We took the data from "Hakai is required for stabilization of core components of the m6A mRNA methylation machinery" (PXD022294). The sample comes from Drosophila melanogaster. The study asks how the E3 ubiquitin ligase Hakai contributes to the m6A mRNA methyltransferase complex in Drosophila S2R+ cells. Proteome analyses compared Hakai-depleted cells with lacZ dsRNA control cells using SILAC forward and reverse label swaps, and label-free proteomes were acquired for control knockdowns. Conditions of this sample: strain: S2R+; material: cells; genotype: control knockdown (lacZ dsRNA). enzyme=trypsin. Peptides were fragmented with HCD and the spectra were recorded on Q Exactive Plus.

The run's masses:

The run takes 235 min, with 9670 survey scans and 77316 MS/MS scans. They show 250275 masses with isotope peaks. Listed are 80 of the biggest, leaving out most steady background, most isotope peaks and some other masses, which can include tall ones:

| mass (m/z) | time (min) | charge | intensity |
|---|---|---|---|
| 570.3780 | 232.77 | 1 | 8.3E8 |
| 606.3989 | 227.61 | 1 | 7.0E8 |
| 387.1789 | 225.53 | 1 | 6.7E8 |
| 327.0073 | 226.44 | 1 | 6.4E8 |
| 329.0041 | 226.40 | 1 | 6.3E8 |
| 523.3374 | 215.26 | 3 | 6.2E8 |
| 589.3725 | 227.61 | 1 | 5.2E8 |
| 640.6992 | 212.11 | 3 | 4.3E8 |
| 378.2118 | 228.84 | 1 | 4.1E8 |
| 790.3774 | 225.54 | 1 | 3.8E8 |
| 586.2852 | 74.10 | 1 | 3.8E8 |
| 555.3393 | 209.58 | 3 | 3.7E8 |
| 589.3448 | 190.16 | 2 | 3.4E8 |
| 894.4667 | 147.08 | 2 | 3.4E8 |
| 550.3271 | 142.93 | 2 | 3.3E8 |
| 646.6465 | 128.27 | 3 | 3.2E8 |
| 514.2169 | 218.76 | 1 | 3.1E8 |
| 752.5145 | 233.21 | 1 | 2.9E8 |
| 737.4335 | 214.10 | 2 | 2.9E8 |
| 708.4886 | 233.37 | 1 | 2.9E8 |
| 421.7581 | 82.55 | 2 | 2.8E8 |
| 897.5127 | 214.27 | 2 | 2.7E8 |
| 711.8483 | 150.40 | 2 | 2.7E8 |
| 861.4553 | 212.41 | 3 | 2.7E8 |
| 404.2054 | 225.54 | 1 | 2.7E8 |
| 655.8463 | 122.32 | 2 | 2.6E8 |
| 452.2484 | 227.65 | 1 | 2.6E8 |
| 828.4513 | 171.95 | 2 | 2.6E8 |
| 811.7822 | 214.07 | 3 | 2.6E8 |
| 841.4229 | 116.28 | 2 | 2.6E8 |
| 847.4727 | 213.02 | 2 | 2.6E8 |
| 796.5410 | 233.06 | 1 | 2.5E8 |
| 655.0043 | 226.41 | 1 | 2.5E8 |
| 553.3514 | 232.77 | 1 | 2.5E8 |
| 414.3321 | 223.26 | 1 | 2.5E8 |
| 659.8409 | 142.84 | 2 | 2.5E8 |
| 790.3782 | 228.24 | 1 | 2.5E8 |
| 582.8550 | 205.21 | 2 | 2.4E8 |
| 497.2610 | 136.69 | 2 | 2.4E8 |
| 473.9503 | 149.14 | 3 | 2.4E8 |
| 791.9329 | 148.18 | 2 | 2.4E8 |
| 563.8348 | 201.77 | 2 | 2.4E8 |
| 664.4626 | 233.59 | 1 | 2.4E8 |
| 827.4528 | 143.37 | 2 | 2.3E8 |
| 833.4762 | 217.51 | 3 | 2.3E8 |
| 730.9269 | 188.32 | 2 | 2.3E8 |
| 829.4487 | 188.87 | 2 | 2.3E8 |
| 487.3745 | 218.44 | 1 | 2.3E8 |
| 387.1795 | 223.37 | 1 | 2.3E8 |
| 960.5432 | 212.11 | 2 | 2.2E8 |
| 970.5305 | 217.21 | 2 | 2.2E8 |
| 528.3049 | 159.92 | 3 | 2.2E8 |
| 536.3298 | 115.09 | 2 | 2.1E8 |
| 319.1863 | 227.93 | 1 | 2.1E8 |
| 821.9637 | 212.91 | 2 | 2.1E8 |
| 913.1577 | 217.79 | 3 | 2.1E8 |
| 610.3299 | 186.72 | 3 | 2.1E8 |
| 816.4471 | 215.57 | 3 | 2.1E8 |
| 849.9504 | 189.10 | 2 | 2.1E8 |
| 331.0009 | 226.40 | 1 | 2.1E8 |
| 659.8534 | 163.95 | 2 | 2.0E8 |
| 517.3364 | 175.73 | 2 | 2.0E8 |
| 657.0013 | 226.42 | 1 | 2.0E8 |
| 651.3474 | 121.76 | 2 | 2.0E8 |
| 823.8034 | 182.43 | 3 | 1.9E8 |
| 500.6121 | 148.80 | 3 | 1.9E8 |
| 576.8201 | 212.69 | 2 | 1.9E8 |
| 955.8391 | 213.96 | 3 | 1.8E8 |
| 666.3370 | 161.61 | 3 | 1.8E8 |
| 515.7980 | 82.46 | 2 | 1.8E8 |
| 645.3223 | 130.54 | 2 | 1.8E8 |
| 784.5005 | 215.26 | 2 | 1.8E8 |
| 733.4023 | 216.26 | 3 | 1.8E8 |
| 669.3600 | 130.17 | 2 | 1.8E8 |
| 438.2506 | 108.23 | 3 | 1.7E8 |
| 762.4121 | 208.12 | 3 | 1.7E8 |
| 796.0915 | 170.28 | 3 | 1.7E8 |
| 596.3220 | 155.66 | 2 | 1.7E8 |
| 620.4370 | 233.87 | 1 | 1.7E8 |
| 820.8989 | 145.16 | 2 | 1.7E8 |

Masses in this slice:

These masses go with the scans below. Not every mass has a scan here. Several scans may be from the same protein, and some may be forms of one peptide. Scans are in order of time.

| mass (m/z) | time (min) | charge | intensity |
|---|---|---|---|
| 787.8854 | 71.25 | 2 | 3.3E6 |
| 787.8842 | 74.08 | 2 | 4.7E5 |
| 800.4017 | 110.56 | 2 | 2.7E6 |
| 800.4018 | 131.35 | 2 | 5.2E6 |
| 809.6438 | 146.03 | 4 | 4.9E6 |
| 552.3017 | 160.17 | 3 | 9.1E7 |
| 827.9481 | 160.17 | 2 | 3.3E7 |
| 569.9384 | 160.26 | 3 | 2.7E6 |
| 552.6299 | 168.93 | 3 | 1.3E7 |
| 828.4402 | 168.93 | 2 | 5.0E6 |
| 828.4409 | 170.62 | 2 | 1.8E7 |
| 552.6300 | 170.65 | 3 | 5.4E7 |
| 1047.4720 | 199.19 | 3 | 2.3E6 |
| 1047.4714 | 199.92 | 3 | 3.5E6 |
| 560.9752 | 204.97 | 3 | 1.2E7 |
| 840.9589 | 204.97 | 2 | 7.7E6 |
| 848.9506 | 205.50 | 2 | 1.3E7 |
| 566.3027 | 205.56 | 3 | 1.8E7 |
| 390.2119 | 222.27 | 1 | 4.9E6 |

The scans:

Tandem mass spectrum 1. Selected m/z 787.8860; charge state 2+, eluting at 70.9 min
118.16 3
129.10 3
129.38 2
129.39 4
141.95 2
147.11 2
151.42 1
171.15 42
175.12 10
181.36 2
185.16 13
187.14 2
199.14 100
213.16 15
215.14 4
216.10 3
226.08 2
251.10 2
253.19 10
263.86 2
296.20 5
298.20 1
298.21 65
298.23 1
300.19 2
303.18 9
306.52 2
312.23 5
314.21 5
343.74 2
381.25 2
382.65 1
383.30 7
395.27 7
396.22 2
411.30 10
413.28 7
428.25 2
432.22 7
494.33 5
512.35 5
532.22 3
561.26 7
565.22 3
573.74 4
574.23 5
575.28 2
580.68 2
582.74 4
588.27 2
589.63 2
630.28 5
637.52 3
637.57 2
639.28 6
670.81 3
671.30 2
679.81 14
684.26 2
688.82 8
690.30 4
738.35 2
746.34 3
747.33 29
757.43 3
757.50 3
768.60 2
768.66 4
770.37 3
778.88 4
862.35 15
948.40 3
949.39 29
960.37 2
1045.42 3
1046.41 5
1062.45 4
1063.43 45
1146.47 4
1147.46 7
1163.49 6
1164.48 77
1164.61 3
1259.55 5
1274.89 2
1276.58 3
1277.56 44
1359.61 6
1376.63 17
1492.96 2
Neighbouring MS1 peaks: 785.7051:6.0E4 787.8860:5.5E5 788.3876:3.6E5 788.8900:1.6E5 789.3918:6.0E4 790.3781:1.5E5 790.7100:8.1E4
Candidates: {"VVVLTNSDGEEQ(+0.98)QR": "95%"}
Assignments: 175.12 y1, 303.18 y2, 432.22 y3, 561.26 y4, 690.30 y5, 747.33 y6, 862.35 y7, 949.39 y8, 1063.43 y9, 532.22 y9++, 1164.48 y10, 582.74 y10++, 1277.56 y11, 639.28 y11++, 1376.63 y12, 688.82 y12++, 738.35 y13++, 199.14 b2, 298.21 b3, 411.30 b4, 512.35 b5, 1045.42 y9-H2O, 1046.41 y9-NH3, 1146.47 y10-H2O, 1147.46 y10-NH3, 573.74 y10-H2O++, 574.23 y10-NH3++, 1259.55 y11-H2O, 630.28 y11-H2O++, 1359.61 y12-NH3, 679.81 y12-H2O++, 494.33 b5-H2O, 171.15 a2, 383.30 a4, 778.88 parent-H2O++, 185.16 internal-VL-CO, 187.14 internal-LT-CO, 213.16 internal-VL, 215.14 internal-LT, 216.10 internal-TN, 296.20 internal-VLT-H2O, 312.23 internal-VVL, 314.21 internal-VLT, 413.28 internal-VVLT, 428.25 internal-VLTN

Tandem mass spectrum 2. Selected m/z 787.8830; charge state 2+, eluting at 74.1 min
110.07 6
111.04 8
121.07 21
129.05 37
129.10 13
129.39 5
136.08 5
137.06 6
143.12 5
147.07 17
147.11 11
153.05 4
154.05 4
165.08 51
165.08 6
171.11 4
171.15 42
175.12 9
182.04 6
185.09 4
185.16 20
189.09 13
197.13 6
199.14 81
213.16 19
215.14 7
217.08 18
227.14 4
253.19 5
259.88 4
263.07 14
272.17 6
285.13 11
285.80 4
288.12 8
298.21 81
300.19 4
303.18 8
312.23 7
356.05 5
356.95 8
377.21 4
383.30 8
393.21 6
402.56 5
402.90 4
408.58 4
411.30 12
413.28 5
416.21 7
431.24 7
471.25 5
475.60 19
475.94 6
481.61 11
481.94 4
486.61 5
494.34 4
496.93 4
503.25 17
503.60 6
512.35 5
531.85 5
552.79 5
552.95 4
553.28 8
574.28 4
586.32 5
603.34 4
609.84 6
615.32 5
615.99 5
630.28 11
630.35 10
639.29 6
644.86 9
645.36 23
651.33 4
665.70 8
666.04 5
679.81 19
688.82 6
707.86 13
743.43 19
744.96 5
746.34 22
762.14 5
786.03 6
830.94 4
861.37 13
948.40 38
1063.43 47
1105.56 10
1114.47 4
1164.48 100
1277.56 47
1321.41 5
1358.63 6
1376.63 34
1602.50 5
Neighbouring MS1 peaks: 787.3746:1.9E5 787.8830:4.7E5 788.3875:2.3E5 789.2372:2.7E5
Same precursor as scan 1, but 3 min later. A modification may sit on another residue here, which would move the fragments between the two sites. Shared peaks include that scan's y1, y2, y9, y10, y11, y11++, y12 and y12++.
Candidates: {"VVVLTN(+0.98)SDGEEQQR": "99%"}
Assignments: 175.12 y1, 303.18 y2, 431.24 y3, 746.34 y6, 861.37 y7, 948.40 y8, 1063.43 y9, 1164.48 y10, 1277.56 y11, 639.29 y11++, 1376.63 y12, 688.82 y12++, 199.14 b2, 298.21 b3, 411.30 b4, 512.35 b5, 630.28 y11-H2O++, 1358.63 y12-H2O, 679.81 y12-H2O++, 494.34 b5-H2O, 171.15 a2, 383.30 a4, 185.16 internal-VL-CO, 189.09 internal-TN(+0.98)-CO, 197.13 internal-LT-H2O, 213.16 internal-VL, 215.14 internal-LT, 217.08 internal-TN(+0.98), 312.23 internal-VVL, 413.28 internal-VVLT

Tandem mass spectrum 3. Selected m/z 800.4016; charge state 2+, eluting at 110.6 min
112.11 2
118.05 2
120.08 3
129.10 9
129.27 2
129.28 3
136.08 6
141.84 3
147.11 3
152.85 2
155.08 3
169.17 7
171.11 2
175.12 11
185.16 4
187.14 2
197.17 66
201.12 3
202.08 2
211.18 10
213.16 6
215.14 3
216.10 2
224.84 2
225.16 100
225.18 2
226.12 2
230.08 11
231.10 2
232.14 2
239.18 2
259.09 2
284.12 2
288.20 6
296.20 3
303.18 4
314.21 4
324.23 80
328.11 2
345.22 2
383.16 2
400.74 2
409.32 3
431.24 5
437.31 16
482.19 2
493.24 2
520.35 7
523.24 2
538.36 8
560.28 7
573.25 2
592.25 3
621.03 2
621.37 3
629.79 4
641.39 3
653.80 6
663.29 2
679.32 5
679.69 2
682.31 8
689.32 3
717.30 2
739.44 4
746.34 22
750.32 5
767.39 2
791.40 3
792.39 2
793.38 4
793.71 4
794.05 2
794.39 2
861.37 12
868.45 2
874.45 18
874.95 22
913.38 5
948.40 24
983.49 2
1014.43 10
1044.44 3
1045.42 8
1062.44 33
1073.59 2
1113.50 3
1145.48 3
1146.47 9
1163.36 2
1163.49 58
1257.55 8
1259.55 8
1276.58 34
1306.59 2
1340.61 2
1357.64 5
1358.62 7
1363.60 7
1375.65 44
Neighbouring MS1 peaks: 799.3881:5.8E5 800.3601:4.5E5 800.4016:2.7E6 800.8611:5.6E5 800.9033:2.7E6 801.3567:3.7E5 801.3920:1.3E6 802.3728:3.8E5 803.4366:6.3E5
Against scan 2, the neutral mass is about 25.04 Da heavier. Recurring here: scan 2's y1, y2, y3, y6, y7 and y8.
Candidates: {"(+26.02)-VVVLTNSDGEEQQR": "85%"}
Assignments: 175.12 y1, 303.18 y2, 431.24 y3, 560.28 y4, 689.32 y5, 746.34 y6, 861.37 y7, 948.40 y8, 1062.44 y9, 1163.49 y10, 1276.58 y11, 1375.65 y12, 225.16 b2, 324.23 b3, 437.31 b4, 538.36 b5, 739.44 b7, 1044.44 y9-H2O, 1045.42 y9-NH3, 1145.48 y10-H2O, 1146.47 y10-NH3, 573.25 y10-H2O++, 1259.55 y11-NH3, 629.79 y11-H2O++, 1357.64 y12-H2O, 1358.62 y12-NH3, 679.32 y12-H2O++, 520.35 b5-H2O, 197.17 a2, 409.32 a4, 791.40 parent-H2O++, 185.16 internal-VL-CO, 187.14 internal-LT-CO, 202.08 internal-NS, 213.16 internal-VL, 215.14 internal-LT, 216.10 internal-TN, 231.10 internal-EE-CO, 259.09 internal-EE, 296.20 internal-VLT-H2O, 314.21 internal-VLT

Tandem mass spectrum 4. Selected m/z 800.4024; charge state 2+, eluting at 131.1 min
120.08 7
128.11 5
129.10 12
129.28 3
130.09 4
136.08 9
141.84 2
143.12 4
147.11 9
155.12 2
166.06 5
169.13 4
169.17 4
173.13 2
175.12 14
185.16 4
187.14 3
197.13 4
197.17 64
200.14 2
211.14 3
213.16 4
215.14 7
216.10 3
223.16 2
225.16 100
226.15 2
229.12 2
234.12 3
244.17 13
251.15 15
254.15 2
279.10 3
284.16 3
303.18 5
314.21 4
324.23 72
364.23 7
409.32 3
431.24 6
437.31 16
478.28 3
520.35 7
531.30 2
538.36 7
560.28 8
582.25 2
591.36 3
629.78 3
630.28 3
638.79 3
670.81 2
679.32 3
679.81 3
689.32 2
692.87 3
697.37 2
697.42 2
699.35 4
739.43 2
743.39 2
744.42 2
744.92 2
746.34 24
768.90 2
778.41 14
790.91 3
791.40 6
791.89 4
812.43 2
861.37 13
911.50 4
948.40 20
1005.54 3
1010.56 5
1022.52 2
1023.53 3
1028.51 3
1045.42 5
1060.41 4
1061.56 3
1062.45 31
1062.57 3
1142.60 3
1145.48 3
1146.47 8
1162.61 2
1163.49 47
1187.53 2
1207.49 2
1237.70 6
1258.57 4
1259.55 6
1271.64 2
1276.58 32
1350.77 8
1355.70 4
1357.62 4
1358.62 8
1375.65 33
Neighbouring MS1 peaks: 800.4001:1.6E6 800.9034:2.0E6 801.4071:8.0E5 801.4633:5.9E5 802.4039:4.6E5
The same precursor as scan 3, but 20 min later. The peaks in common include scan 3's y5, y6, y7, y8, y9, y10, y11 and y12.
Candidates: {"(+26.02)-VVVLTNSDGEEQQR": "85%"}
Assignments: 175.12 y1, 303.18 y2, 431.24 y3, 560.28 y4, 689.32 y5, 746.34 y6, 861.37 y7, 948.40 y8, 1062.45 y9, 1163.49 y10, 582.25 y10++, 1276.58 y11, 638.79 y11++, 1375.65 y12, 225.16 b2, 324.23 b3, 437.31 b4, 538.36 b5, 739.43 b7, 1045.42 y9-NH3, 1145.48 y10-H2O, 1146.47 y10-NH3, 1258.57 y11-H2O, 1259.55 y11-NH3, 629.78 y11-H2O++, 630.28 y11-NH3++, 1357.62 y12-H2O, 1358.62 y12-NH3, 679.32 y12-H2O++, 679.81 y12-NH3++, 520.35 b5-H2O, 1022.52 b10-H2O, 197.17 a2, 409.32 a4, 791.40 parent-H2O++, 791.89 parent-NH3++, 185.16 internal-VL-CO, 187.14 internal-LT-CO, 197.13 internal-LT-H2O, 213.16 internal-VL, 215.14 internal-LT, 216.10 internal-TN, 314.21 internal-VLT

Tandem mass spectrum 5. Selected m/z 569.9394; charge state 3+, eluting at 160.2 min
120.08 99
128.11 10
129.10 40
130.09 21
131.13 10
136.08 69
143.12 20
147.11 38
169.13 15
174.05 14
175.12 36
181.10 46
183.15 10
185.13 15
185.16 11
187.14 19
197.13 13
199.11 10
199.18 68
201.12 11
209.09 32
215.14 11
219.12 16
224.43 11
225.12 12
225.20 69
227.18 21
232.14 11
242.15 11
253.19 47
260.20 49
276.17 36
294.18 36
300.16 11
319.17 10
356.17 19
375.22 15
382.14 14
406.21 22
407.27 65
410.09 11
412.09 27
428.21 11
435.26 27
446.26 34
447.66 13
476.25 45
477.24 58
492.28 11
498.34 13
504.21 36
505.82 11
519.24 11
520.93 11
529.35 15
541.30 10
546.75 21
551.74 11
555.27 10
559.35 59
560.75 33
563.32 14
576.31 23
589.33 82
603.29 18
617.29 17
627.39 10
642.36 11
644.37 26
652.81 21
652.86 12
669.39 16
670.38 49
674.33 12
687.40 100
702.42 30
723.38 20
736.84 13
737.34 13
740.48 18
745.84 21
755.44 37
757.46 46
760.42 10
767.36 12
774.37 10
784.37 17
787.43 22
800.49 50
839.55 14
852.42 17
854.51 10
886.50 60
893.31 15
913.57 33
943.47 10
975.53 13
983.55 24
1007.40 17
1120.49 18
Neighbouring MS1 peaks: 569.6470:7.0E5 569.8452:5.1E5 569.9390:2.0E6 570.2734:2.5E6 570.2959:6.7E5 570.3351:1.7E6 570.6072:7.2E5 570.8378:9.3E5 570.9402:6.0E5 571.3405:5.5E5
Candidates: {"FAHENGIALIIAETR, carrying an iron(III) ion in place of three protons (+52.911 Da) at an undetermined site": "90%"}
Assignments: 175.12 y1, 276.17 y2, 476.25 y4, 589.33 y5, 702.42 y6, 219.12 b2, 356.17 b3, 893.31 b8, 435.26 y8-NH3++, 736.84 y13-NH3++, 120.08 immonium F, 737.34 y13-NH3++ M+1

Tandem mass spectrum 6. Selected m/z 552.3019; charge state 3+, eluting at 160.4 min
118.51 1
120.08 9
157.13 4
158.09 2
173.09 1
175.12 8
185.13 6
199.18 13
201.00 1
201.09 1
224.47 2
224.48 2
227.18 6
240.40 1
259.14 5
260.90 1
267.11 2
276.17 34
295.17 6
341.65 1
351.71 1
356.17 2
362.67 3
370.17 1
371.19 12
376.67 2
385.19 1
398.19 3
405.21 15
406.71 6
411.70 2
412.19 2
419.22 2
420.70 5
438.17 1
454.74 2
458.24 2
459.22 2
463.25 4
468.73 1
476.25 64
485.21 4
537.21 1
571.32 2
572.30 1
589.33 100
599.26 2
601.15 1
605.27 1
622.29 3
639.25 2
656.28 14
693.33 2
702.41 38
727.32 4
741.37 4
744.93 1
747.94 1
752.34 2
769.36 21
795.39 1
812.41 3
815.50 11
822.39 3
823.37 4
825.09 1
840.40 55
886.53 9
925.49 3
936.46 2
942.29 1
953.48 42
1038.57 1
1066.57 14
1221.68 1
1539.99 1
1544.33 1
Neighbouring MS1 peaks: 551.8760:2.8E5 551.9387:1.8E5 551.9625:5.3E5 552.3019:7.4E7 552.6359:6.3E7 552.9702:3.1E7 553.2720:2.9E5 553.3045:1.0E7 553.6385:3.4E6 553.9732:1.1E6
Compared with scan 5, the neutral mass is about 52.91 Da lighter. Shared peaks include that scan's b3, y1, y2, y4, y5 and y6. Moved by the same mass: scan 5's b8 to 840.40.
Candidates: {"FAHENGIALIIAETR": "99%"}
Assignments: 175.12 y1, 276.17 y2, 405.21 y3, 476.25 y4, 589.33 y5, 295.17 y5++, 702.41 y6, 351.71 y6++, 815.50 y7, 886.53 y8, 356.17 b3, 485.21 b4, 599.26 b5, 656.28 b6, 769.36 b7, 385.19 b7++, 840.40 b8, 420.70 b8++, 953.48 b9, 1066.57 b10, 158.09 y1-NH3, 259.14 y2-NH3, 458.24 y4-H2O, 459.22 y4-NH3, 571.32 y5-H2O, 572.30 y5-NH3, 639.25 b6-NH3, 752.34 b7-NH3, 376.67 b7-NH3++, 822.39 b8-H2O, 823.37 b8-NH3, 411.70 b8-H2O++, 412.19 b8-NH3++, 936.46 b9-NH3, 468.73 b9-NH3++, 741.37 a7, 812.41 a8, 925.49 a9, 1038.57 a10, 157.13 internal-IA-CO, 173.09 internal-AE-CO, 185.13 internal-IA, 199.18 internal-LI-CO, 201.09 internal-AE, 227.18 internal-LI, 267.11 internal-HE, 438.17 internal-HENG, 120.08 immonium F

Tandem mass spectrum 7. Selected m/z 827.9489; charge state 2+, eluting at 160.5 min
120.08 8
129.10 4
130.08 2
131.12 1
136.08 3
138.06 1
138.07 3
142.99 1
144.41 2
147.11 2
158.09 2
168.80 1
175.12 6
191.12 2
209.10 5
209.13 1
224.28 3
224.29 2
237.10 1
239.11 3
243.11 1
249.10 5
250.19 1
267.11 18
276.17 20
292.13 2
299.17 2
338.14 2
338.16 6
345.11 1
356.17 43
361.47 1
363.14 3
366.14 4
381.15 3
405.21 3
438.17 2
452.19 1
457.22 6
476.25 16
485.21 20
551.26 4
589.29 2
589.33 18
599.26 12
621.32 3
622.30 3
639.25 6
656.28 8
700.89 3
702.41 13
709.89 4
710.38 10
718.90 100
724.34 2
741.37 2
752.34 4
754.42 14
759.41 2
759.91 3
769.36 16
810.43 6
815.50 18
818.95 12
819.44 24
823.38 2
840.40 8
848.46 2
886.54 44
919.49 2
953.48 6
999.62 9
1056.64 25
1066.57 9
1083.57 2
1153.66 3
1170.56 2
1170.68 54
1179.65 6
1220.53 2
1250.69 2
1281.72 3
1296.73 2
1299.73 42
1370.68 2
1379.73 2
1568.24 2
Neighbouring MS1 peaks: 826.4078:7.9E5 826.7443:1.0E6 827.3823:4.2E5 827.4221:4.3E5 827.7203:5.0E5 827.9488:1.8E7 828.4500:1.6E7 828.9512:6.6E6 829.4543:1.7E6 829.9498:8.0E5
The same neutral mass as scan 6, at another charge and at about the same time. Recurring here: scan 6's y1, y2, y3, y4, y5, y6, y7 and y8.
Candidates: {"FAHENGIALIIAETR": "99%"}
Assignments: 175.12 y1, 276.17 y2, 405.21 y3, 476.25 y4, 589.33 y5, 702.41 y6, 815.50 y7, 886.54 y8, 999.62 y9, 1056.64 y10, 1170.68 y11, 1299.73 y12, 718.90 y13++, 754.42 y14++, 356.17 b3, 485.21 b4, 599.26 b5, 656.28 b6, 769.36 b7, 840.40 b8, 953.48 b9, 1066.57 b10, 1179.65 b11, 1250.69 b12, 1379.73 b13, 158.09 y1-NH3, 1153.66 y11-NH3, 1281.72 y12-H2O, 709.89 y13-H2O++, 710.38 y13-NH3++, 338.16 b3-H2O, 639.25 b6-NH3, 752.34 b7-NH3, 823.38 b8-NH3, 191.12 a2, 457.22 a4, 741.37 a7, 818.95 parent-H2O++, 819.44 parent-NH3++, 209.10 internal-AH, 239.11 internal-HE-CO, 249.10 internal-HE-H2O, 267.11 internal-HE, 338.14 internal-AHE, 363.14 internal-HEN-H2O, 381.15 internal-HEN, 438.17 internal-HENG, 452.19 internal-AHEN, 120.08 immonium F

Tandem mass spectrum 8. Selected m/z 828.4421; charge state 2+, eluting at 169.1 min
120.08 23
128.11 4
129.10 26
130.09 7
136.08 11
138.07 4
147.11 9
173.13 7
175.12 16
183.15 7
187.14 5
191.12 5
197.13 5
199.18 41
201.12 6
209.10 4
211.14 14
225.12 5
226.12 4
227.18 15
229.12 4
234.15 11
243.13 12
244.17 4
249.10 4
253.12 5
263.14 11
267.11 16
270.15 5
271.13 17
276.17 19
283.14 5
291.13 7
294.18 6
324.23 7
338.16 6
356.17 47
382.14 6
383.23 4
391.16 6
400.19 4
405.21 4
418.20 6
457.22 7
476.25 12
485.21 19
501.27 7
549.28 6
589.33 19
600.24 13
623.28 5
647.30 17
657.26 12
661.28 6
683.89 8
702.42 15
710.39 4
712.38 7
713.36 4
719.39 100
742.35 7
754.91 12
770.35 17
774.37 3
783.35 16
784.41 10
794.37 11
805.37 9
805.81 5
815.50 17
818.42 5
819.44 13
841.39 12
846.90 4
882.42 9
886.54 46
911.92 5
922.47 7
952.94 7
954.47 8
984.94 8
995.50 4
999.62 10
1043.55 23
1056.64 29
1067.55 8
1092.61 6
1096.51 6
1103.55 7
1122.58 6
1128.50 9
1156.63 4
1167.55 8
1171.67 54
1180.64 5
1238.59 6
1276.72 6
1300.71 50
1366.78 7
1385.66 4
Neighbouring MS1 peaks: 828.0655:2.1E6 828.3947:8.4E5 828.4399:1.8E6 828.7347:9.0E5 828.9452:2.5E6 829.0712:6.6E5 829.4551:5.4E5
Against scan 6, this peptide measures about 0.99 Da heavier. Recurring here: that scan's y1, y2, y3, y4, y5, y6, y7 and y8. Shifted by that mass: scan 6's b5 to 600.24, b6 to 657.26, b7 to 770.35, b8 to 841.39, b9 to 954.47.
Candidates: {"FAHEN(+0.98)GIALIIAETR": "99%"}
Assignments: 175.12 y1, 276.17 y2, 405.21 y3, 476.25 y4, 589.33 y5, 702.42 y6, 815.50 y7, 886.54 y8, 999.62 y9, 1056.64 y10, 1171.67 y11, 1300.71 y12, 719.39 y13++, 754.91 y14++, 356.17 b3, 485.21 b4, 600.24 b5, 657.26 b6, 770.35 b7, 841.39 b8, 954.47 b9, 1067.55 b10, 1180.64 b11, 710.39 y13-H2O++, 338.16 b3-H2O, 191.12 a2, 457.22 a4, 742.35 a7, 819.44 parent-H2O++, 199.18 internal-LI-CO, 209.10 internal-AH, 227.18 internal-LI, 249.10 internal-HE-H2O, 267.11 internal-HE, 382.14 internal-HEN(+0.98), 120.08 immonium F

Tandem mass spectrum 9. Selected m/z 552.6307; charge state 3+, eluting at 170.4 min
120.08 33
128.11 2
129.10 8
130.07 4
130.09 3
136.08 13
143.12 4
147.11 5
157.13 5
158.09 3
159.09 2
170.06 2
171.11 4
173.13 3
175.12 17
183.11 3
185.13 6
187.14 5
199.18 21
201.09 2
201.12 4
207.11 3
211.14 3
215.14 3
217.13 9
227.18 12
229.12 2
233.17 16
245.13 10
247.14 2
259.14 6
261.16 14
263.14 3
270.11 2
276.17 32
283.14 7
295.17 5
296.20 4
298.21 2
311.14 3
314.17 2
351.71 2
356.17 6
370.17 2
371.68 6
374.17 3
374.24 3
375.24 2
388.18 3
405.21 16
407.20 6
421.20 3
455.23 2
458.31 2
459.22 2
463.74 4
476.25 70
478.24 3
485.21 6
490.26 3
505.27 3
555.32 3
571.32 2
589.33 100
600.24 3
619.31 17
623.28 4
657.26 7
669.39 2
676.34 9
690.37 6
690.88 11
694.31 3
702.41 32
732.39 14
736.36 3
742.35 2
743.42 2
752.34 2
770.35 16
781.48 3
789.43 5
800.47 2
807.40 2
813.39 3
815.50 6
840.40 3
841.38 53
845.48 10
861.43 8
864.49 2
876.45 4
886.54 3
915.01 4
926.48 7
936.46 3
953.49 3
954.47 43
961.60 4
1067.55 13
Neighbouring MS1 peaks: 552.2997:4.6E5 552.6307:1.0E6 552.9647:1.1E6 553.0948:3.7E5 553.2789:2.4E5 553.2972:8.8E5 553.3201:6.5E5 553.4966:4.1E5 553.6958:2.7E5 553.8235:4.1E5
The same neutral mass as scan 8, in a different charge state. Shared peaks include that scan's y1, y2, y3, y4, y5, y6, y7 and y8.
Candidates: {"FAHEN(+0.98)GIALIIAETR": "99%"}
Assignments: 175.12 y1, 276.17 y2, 405.21 y3, 476.25 y4, 589.33 y5, 295.17 y5++, 702.41 y6, 351.71 y6++, 815.50 y7, 886.54 y8, 356.17 b3, 485.21 b4, 600.24 b5, 657.26 b6, 770.35 b7, 841.38 b8, 421.20 b8++, 954.47 b9, 1067.55 b10, 158.09 y1-NH3, 259.14 y2-NH3, 388.18 y3-NH3, 459.22 y4-NH3, 571.32 y5-H2O, 752.34 b7-H2O, 936.46 b9-H2O, 742.35 a7, 813.39 a8, 926.48 a9, 143.12 internal-GI-CO, 157.13 internal-IA-CO, 171.11 internal-GI, 185.13 internal-IA, 199.18 internal-LI-CO, 201.09 internal-AE, 227.18 internal-LI, 298.21 internal-IAL, 314.17 internal-IAE, 120.08 immonium F

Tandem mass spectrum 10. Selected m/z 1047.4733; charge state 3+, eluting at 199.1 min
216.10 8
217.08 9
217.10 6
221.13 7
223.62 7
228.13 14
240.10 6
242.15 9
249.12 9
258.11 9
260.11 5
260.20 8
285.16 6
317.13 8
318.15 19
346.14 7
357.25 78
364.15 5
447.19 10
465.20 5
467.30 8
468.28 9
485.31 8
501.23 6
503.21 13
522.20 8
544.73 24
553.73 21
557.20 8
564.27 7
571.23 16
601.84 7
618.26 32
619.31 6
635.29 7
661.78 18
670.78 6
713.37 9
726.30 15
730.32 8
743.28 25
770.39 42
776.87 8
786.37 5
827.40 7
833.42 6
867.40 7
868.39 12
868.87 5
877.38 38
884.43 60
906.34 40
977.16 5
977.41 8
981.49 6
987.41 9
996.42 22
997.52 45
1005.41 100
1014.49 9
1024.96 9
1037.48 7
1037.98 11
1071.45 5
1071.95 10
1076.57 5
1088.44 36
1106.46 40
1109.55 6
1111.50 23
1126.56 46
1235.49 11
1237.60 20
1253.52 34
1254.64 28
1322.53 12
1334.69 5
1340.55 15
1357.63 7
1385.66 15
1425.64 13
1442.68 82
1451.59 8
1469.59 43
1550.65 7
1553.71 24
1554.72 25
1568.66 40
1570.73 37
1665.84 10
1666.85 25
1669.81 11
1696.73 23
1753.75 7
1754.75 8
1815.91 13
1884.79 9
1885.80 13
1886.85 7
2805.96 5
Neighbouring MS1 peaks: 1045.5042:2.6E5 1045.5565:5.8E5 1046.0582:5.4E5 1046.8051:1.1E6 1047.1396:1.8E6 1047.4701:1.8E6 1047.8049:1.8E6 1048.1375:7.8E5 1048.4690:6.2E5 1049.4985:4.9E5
Candidates: {"HGFNDGDYVTFSEVQGMQELNGC(+125.05)QPLK with an M+2 precursor": "99%"}
Assignments: 260.20 y2, 357.25 y3, 485.31 y4, 713.37 y5, 770.39 y6, 884.43 y7, 997.52 y8, 1126.56 y9, 1385.66 y11, 1442.68 y12, 1570.73 y13, 1669.81 y14, 571.23 b5, 743.28 b7, 906.34 b8, 1005.41 b9, 503.21 b9++, 1106.46 b10, 553.73 b10++, 1253.52 b11, 1340.55 b12, 670.78 b12++, 1469.59 b13, 1568.66 b14, 1696.73 b15, 1753.75 b16, 877.38 b16++, 1884.79 b17, 1071.45 b19++, 467.30 y4-H2O, 468.28 y4-NH3, 867.40 y7-NH3, 1425.64 y12-NH3, 1553.71 y13-NH3, 776.87 y13-H2O++, 1088.44 b10-H2O, 544.73 b10-H2O++, 618.26 b11-H2O++, 1322.53 b12-H2O, 661.78 b12-H2O++, 1451.59 b13-H2O, 726.30 b13-H2O++, 1550.65 b14-H2O, 977.41 a9, 217.08 internal-SE, 221.13 internal-TF-CO, 228.13 internal-VQ, 240.10 internal-QE-H2O, 249.12 internal-TF, 258.11 internal-QE, 260.11 internal-MQ, 285.16 internal-VQG, 317.13 internal-QGM, 346.14 internal-FSE-H2O, 364.15 internal-FSE, 465.20 internal-TFSE, 1071.95 b19++ M+1, 1554.72 y13-NH3 M+1, 1754.75 b16 M+1, 1885.80 b17 M+1

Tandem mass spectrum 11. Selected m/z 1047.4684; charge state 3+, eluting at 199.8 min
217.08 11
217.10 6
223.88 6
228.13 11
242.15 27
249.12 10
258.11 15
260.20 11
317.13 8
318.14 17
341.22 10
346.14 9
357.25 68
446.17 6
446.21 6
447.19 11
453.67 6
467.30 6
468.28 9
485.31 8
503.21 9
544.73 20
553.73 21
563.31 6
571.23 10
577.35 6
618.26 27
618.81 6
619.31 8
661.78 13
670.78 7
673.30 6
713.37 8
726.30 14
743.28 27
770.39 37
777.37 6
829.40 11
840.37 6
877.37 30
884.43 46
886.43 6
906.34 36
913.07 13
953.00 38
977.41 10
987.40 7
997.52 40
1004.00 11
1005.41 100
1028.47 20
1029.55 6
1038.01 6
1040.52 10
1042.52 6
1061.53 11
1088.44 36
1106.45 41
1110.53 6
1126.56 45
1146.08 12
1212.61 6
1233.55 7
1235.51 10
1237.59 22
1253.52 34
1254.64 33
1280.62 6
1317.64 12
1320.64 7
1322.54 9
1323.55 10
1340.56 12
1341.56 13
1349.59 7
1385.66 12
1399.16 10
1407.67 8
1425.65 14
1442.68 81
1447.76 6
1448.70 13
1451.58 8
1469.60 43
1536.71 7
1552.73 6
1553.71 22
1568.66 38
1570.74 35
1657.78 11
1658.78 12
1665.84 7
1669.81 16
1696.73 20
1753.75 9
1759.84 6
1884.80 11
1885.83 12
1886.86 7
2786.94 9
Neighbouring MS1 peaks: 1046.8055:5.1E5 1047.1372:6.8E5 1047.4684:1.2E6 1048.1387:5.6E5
Candidates: {"HGFNDGDYVTFSEVQGMQELNGC(+125.05)QPLK with an M+2 precursor": "99%"}
Assignments: 260.20 y2, 357.25 y3, 485.31 y4, 713.37 y5, 770.39 y6, 884.43 y7, 997.52 y8, 1126.56 y9, 1385.66 y11, 1442.68 y12, 1570.74 y13, 1669.81 y14, 571.23 b5, 743.28 b7, 906.34 b8, 453.67 b8++, 1005.41 b9, 503.21 b9++, 1106.45 b10, 553.73 b10++, 1253.52 b11, 1340.56 b12, 670.78 b12++, 1469.60 b13, 1568.66 b14, 1696.73 b15, 1753.75 b16, 877.37 b16++, 1884.80 b17, 467.30 y4-H2O, 468.28 y4-NH3, 1237.59 y10-NH3, 618.81 y10-H2O++, 1425.65 y12-NH3, 1552.73 y13-H2O, 1553.71 y13-NH3, 987.40 b9-H2O, 1088.44 b10-H2O, 544.73 b10-H2O++, 1235.51 b11-H2O, 618.26 b11-H2O++, 1322.54 b12-H2O, 661.78 b12-H2O++, 1451.58 b13-H2O, 726.30 b13-H2O++, 977.41 a9, 217.08 internal-SE, 228.13 internal-VQ, 249.12 internal-TF, 258.11 internal-QE, 317.13 internal-QGM, 446.17 internal-GMQE, 619.31 y10-H2O++ M+1, 1323.55 b12-H2O M+1, 1341.56 b12 M+1

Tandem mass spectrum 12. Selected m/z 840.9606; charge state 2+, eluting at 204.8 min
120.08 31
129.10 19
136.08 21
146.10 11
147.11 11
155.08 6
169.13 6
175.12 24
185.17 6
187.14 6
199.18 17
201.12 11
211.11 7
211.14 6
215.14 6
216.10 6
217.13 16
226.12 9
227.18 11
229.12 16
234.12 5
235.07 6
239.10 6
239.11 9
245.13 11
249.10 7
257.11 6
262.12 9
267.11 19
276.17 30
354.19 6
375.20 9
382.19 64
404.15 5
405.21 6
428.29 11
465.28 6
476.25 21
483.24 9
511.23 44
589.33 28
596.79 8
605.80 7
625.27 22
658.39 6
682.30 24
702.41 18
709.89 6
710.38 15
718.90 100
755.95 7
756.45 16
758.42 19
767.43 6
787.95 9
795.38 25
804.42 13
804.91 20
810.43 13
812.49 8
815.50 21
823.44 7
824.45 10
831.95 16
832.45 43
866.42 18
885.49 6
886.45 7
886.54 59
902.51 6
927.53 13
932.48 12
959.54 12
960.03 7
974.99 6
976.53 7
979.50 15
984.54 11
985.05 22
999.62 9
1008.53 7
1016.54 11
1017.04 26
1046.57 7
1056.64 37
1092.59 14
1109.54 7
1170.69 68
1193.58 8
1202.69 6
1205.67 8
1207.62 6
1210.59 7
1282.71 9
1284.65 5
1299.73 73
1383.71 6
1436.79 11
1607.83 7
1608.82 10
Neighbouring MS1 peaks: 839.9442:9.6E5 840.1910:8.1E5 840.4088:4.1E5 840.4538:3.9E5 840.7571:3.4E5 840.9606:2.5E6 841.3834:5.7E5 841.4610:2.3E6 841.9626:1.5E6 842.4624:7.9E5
Against scan 6, the neutral mass is about 26.02 Da heavier. The peaks in common include that scan's y1, y2, y3, y4, y5, y6, y7 and y8. Moved by the same mass: scan 6's b3 to 382.19, b4 to 511.23, b5 to 625.27, b6 to 682.30, b7 to 795.38.
Candidates: {"(+26.02)-FAHENGIALIIAETR": "70%"}
Assignments: 175.12 y1, 276.17 y2, 405.21 y3, 476.25 y4, 589.33 y5, 702.41 y6, 815.50 y7, 886.54 y8, 999.62 y9, 1056.64 y10, 1170.69 y11, 1299.73 y12, 1436.79 y13, 718.90 y13++, 245.13 b2, 382.19 b3, 511.23 b4, 625.27 b5, 682.30 b6, 795.38 b7, 866.42 b8, 979.50 b9, 1092.59 b10, 1205.67 b11, 1282.71 y12-NH3, 709.89 y13-H2O++, 710.38 y13-NH3++, 146.10 a1, 217.13 a2, 354.19 a3, 483.24 a4, 831.95 parent-H2O++, 832.45 parent-NH3++, 199.18 internal-LI-CO, 227.18 internal-LI, 239.11 internal-HE-CO, 249.10 internal-HE-H2O, 267.11 internal-HE, 120.08 immonium F

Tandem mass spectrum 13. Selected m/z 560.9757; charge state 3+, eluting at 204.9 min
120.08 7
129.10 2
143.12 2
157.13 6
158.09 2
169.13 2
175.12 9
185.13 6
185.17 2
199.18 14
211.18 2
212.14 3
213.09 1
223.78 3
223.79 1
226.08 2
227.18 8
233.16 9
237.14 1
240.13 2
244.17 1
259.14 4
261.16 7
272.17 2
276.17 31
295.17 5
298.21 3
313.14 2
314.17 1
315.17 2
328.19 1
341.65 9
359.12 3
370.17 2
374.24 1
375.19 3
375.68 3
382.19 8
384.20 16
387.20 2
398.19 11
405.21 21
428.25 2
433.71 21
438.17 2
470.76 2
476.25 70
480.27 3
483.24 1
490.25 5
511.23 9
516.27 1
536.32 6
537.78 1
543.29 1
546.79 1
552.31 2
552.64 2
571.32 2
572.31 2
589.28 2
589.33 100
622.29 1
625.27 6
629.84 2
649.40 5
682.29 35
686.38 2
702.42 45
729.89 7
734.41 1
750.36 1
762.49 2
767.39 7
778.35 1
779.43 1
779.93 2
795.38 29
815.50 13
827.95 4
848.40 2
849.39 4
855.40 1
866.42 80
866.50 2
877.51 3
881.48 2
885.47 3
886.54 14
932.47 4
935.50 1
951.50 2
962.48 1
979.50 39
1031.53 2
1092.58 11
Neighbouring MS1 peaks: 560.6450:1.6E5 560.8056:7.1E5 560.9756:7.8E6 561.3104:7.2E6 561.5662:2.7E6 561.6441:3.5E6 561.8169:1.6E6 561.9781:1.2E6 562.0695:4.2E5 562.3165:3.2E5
Relative to scan 6, this peptide measures about 26.02 Da heavier. Shared peaks include that scan's y2, y3, y4, y5, y5++, y6, y7 and y8. Shifted by that mass: scan 6's b3 to 382.19, b4 to 511.23, b5 to 625.27, b6 to 682.29, b7 to 795.38.
Candidates: {"(+26.02)-FAHENGIALIIAETR": "65%"}
Assignments: 175.12 y1, 276.17 y2, 405.21 y3, 476.25 y4, 589.33 y5, 295.17 y5++, 702.42 y6, 815.50 y7, 886.54 y8, 382.19 b3, 511.23 b4, 625.27 b5, 313.14 b5++, 682.29 b6, 341.65 b6++, 795.38 b7, 398.19 b7++, 866.42 b8, 433.71 b8++, 979.50 b9, 490.25 b9++, 1092.58 b10, 546.79 b10++, 158.09 y1-NH3, 259.14 y2-NH3, 387.20 y3-H2O, 571.32 y5-H2O, 572.31 y5-NH3, 778.35 b7-NH3, 848.40 b8-H2O, 849.39 b8-NH3, 962.48 b9-NH3, 537.78 b10-H2O++, 483.24 a4, 767.39 a7, 951.50 a9, 157.13 internal-IA-CO, 185.13 internal-IA, 199.18 internal-LI-CO, 227.18 internal-LI, 298.21 internal-IAL, 314.17 internal-IAE, 438.17 internal-HENG, 120.08 immonium F

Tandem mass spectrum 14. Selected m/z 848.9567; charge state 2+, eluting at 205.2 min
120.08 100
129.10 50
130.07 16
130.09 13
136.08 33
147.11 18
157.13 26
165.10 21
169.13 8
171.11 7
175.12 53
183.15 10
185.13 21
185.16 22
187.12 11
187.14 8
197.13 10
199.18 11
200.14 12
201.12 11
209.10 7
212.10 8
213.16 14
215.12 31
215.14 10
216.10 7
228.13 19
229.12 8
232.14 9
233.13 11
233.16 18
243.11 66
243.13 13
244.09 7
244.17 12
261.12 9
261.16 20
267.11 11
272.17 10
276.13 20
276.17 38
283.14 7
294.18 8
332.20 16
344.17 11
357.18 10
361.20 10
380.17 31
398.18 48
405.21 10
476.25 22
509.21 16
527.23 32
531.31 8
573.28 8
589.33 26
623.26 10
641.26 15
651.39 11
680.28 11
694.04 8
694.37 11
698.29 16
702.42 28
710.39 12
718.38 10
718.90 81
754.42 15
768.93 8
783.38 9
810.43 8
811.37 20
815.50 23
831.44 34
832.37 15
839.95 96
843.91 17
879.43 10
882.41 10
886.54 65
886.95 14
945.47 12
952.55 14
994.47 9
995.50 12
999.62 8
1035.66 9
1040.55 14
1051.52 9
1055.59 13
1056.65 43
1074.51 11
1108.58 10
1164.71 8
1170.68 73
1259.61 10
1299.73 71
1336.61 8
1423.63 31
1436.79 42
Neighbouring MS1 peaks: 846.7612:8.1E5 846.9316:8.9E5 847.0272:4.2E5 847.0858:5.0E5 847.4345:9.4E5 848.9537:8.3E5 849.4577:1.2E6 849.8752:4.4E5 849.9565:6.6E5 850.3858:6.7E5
Compared with scan 6, this peptide measures about 42.01 Da heavier. Recurring here: scan 6's y1, y2, y3, y4, y5, y6, y7 and y8. Moved by the same mass: that scan's b3 to 398.18, b4 to 527.23, b5 to 641.26, b6 to 698.29, b7 to 811.37.
Candidates: {"(+42.01)-FAHENGIALIIAETR": "85%"}
Assignments: 175.12 y1, 276.17 y2, 405.21 y3, 476.25 y4, 589.33 y5, 702.42 y6, 815.50 y7, 886.54 y8, 999.62 y9, 1056.65 y10, 1170.68 y11, 1299.73 y12, 1436.79 y13, 718.90 y13++, 754.42 y14++, 261.12 b2, 398.18 b3, 527.23 b4, 641.26 b5, 698.29 b6, 811.37 b7, 882.41 b8, 995.50 b9, 1108.58 b10, 710.39 y13-NH3++, 243.11 b2-H2O, 380.17 b3-H2O, 509.21 b4-H2O, 623.26 b5-H2O, 680.28 b6-H2O, 233.13 a2, 783.38 a7, 839.95 parent-H2O++, 157.13 internal-IA-CO, 171.11 internal-GI, 185.13 internal-IA, 209.10 internal-AH, 216.10 internal-EN-CO, 244.09 internal-EN, 267.11 internal-HE, 120.08 immonium F

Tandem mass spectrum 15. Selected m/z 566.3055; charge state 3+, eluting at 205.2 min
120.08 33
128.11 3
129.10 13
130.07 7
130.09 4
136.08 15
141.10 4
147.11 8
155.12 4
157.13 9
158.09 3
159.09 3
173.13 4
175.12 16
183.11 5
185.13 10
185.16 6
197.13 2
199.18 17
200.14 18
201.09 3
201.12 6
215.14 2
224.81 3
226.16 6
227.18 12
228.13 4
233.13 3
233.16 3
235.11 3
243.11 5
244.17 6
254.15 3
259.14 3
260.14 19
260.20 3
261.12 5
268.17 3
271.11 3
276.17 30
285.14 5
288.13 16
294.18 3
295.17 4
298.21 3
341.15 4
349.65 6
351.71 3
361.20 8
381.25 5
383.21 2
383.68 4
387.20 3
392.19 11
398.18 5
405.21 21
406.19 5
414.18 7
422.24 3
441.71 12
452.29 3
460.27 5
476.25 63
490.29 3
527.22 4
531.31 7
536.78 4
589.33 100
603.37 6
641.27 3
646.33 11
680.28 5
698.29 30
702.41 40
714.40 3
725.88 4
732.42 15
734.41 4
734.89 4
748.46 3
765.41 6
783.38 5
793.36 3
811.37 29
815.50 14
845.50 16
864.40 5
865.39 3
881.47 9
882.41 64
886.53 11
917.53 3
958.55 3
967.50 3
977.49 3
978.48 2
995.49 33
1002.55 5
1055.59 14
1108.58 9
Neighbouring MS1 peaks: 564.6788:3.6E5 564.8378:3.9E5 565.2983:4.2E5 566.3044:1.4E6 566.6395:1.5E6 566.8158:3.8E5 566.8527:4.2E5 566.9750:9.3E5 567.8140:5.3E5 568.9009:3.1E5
The same neutral mass as scan 14, in a different charge state and at about the same time. The peaks in common include that scan's y1, y2, y3, y4, y5, y6, y7 and y8.
Candidates: {"(+42.01)-FAHENGIALIIAETR": "70%"}
Assignments: 175.12 y1, 276.17 y2, 405.21 y3, 476.25 y4, 589.33 y5, 295.17 y5++, 702.41 y6, 351.71 y6++, 815.50 y7, 886.53 y8, 261.12 b2, 398.18 b3, 527.22 b4, 641.27 b5, 698.29 b6, 349.65 b6++, 811.37 b7, 406.19 b7++, 882.41 b8, 441.71 b8++, 995.49 b9, 1108.58 b10, 158.09 y1-NH3, 259.14 y2-NH3, 387.20 y3-H2O, 243.11 b2-H2O, 680.28 b6-H2O, 793.36 b7-H2O, 864.40 b8-H2O, 865.39 b8-NH3, 977.49 b9-H2O, 978.48 b9-NH3, 233.13 a2, 783.38 a7, 967.50 a9, 157.13 internal-IA-CO, 185.13 internal-IA, 199.18 internal-LI-CO, 201.09 internal-AE, 227.18 internal-LI, 298.21 internal-IAL, 120.08 immonium F

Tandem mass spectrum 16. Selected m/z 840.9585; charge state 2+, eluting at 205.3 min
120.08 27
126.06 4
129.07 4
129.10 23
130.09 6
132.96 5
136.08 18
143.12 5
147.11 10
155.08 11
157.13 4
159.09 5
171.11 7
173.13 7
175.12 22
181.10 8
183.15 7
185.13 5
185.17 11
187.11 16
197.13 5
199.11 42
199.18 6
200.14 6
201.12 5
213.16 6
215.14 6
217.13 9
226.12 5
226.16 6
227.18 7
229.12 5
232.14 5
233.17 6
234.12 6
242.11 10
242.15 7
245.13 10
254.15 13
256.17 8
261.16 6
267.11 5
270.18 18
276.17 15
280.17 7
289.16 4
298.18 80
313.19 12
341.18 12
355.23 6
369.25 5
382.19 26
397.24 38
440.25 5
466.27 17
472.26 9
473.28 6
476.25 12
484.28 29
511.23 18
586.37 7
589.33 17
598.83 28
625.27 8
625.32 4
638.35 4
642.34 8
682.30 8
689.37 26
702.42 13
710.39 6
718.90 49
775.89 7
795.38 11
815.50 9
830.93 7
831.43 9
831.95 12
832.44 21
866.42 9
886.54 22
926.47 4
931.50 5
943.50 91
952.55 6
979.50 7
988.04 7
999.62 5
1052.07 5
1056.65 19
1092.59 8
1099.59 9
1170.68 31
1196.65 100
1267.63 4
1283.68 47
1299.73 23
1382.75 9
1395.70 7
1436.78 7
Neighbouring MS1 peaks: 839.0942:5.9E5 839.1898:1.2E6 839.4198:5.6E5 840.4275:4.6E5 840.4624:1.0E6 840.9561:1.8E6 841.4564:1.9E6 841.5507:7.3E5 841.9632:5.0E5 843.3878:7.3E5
Compared with scan 6, this peptide measures about 26.02 Da heavier. Shared peaks include that scan's y1, y2, y4, y5, y6, y7 and y8. Moved by the same mass: scan 6's b3 to 382.19, b4 to 511.23, b5 to 625.27, b6 to 682.30, b7 to 795.38.
Candidates: {"(+26.02)-FAHENGIALIIAETR": "70%"}
Assignments: 175.12 y1, 276.17 y2, 476.25 y4, 589.33 y5, 702.42 y6, 815.50 y7, 886.54 y8, 999.62 y9, 1056.65 y10, 1170.68 y11, 1299.73 y12, 1436.78 y13, 718.90 y13++, 245.13 b2, 382.19 b3, 511.23 b4, 625.27 b5, 682.30 b6, 795.38 b7, 866.42 b8, 979.50 b9, 1092.59 b10, 710.39 y13-NH3++, 217.13 a2, 831.95 parent-H2O++, 832.44 parent-NH3++, 242.15 internal-GIA, 355.23 internal-GIAL, 120.08 immonium F

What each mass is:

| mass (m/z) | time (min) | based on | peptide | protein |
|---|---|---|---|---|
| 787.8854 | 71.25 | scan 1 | VVVLTNSDGEEQ(+0.98)QR | Uba1 |
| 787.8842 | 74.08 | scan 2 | VVVLTN(+0.98)SDGEEQQR | Uba1 |
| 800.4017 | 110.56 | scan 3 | (+26.02)-VVVLTNSDGEEQQR | Uba1 |
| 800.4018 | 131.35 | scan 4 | (+26.02)-VVVLTNSDGEEQQR | Uba1 |
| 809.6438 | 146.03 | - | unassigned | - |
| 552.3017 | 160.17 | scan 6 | FAHENGIALIIAETR | Uba1 |
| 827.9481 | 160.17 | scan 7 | FAHENGIALIIAETR | Uba1 |
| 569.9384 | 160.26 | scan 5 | FAHENGIALIIAETR with an iron(III) ion in place of three protons (+52.911 Da); the site is not settled | Uba1 |
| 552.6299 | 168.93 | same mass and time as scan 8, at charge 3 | FAHEN(+0.98)GIALIIAETR | Uba1 |
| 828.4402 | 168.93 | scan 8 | FAHEN(+0.98)GIALIIAETR | Uba1 |
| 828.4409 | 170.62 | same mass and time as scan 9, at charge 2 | FAHEN(+0.98)GIALIIAETR | Uba1 |
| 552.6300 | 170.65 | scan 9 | FAHEN(+0.98)GIALIIAETR | Uba1 |
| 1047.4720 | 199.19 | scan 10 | HGFNDGDYVTFSEVQGMQELNGC(+125.05)QPLK with an M+2 precursor | Uba1 |
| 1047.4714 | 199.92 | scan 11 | HGFNDGDYVTFSEVQGMQELNGC(+125.05)QPLK with an M+2 precursor | Uba1 |
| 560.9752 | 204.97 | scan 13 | (+26.02)-FAHENGIALIIAETR (uncertain) | Uba1, if the peptide is right |
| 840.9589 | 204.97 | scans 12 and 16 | (+26.02)-FAHENGIALIIAETR (uncertain) | Uba1, if the peptide is right |
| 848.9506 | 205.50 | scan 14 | (+42.01)-FAHENGIALIIAETR | Uba1 |
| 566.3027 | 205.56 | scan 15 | (+42.01)-FAHENGIALIIAETR (uncertain) | Uba1, if the peptide is right |
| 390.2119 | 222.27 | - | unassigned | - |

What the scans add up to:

- Scans 1, 2, 3, 4, 5, 6, 7, 8, 9, 10, 11 and 14: 3 peptides of E1 ubiquitin-activating enzyme (Uba1, Q8T0L3). These scans cover residues 306-319, 323-337 and 385-411 of its 1191 residues. Scans 12, 13, 15 and 16 may belong here too.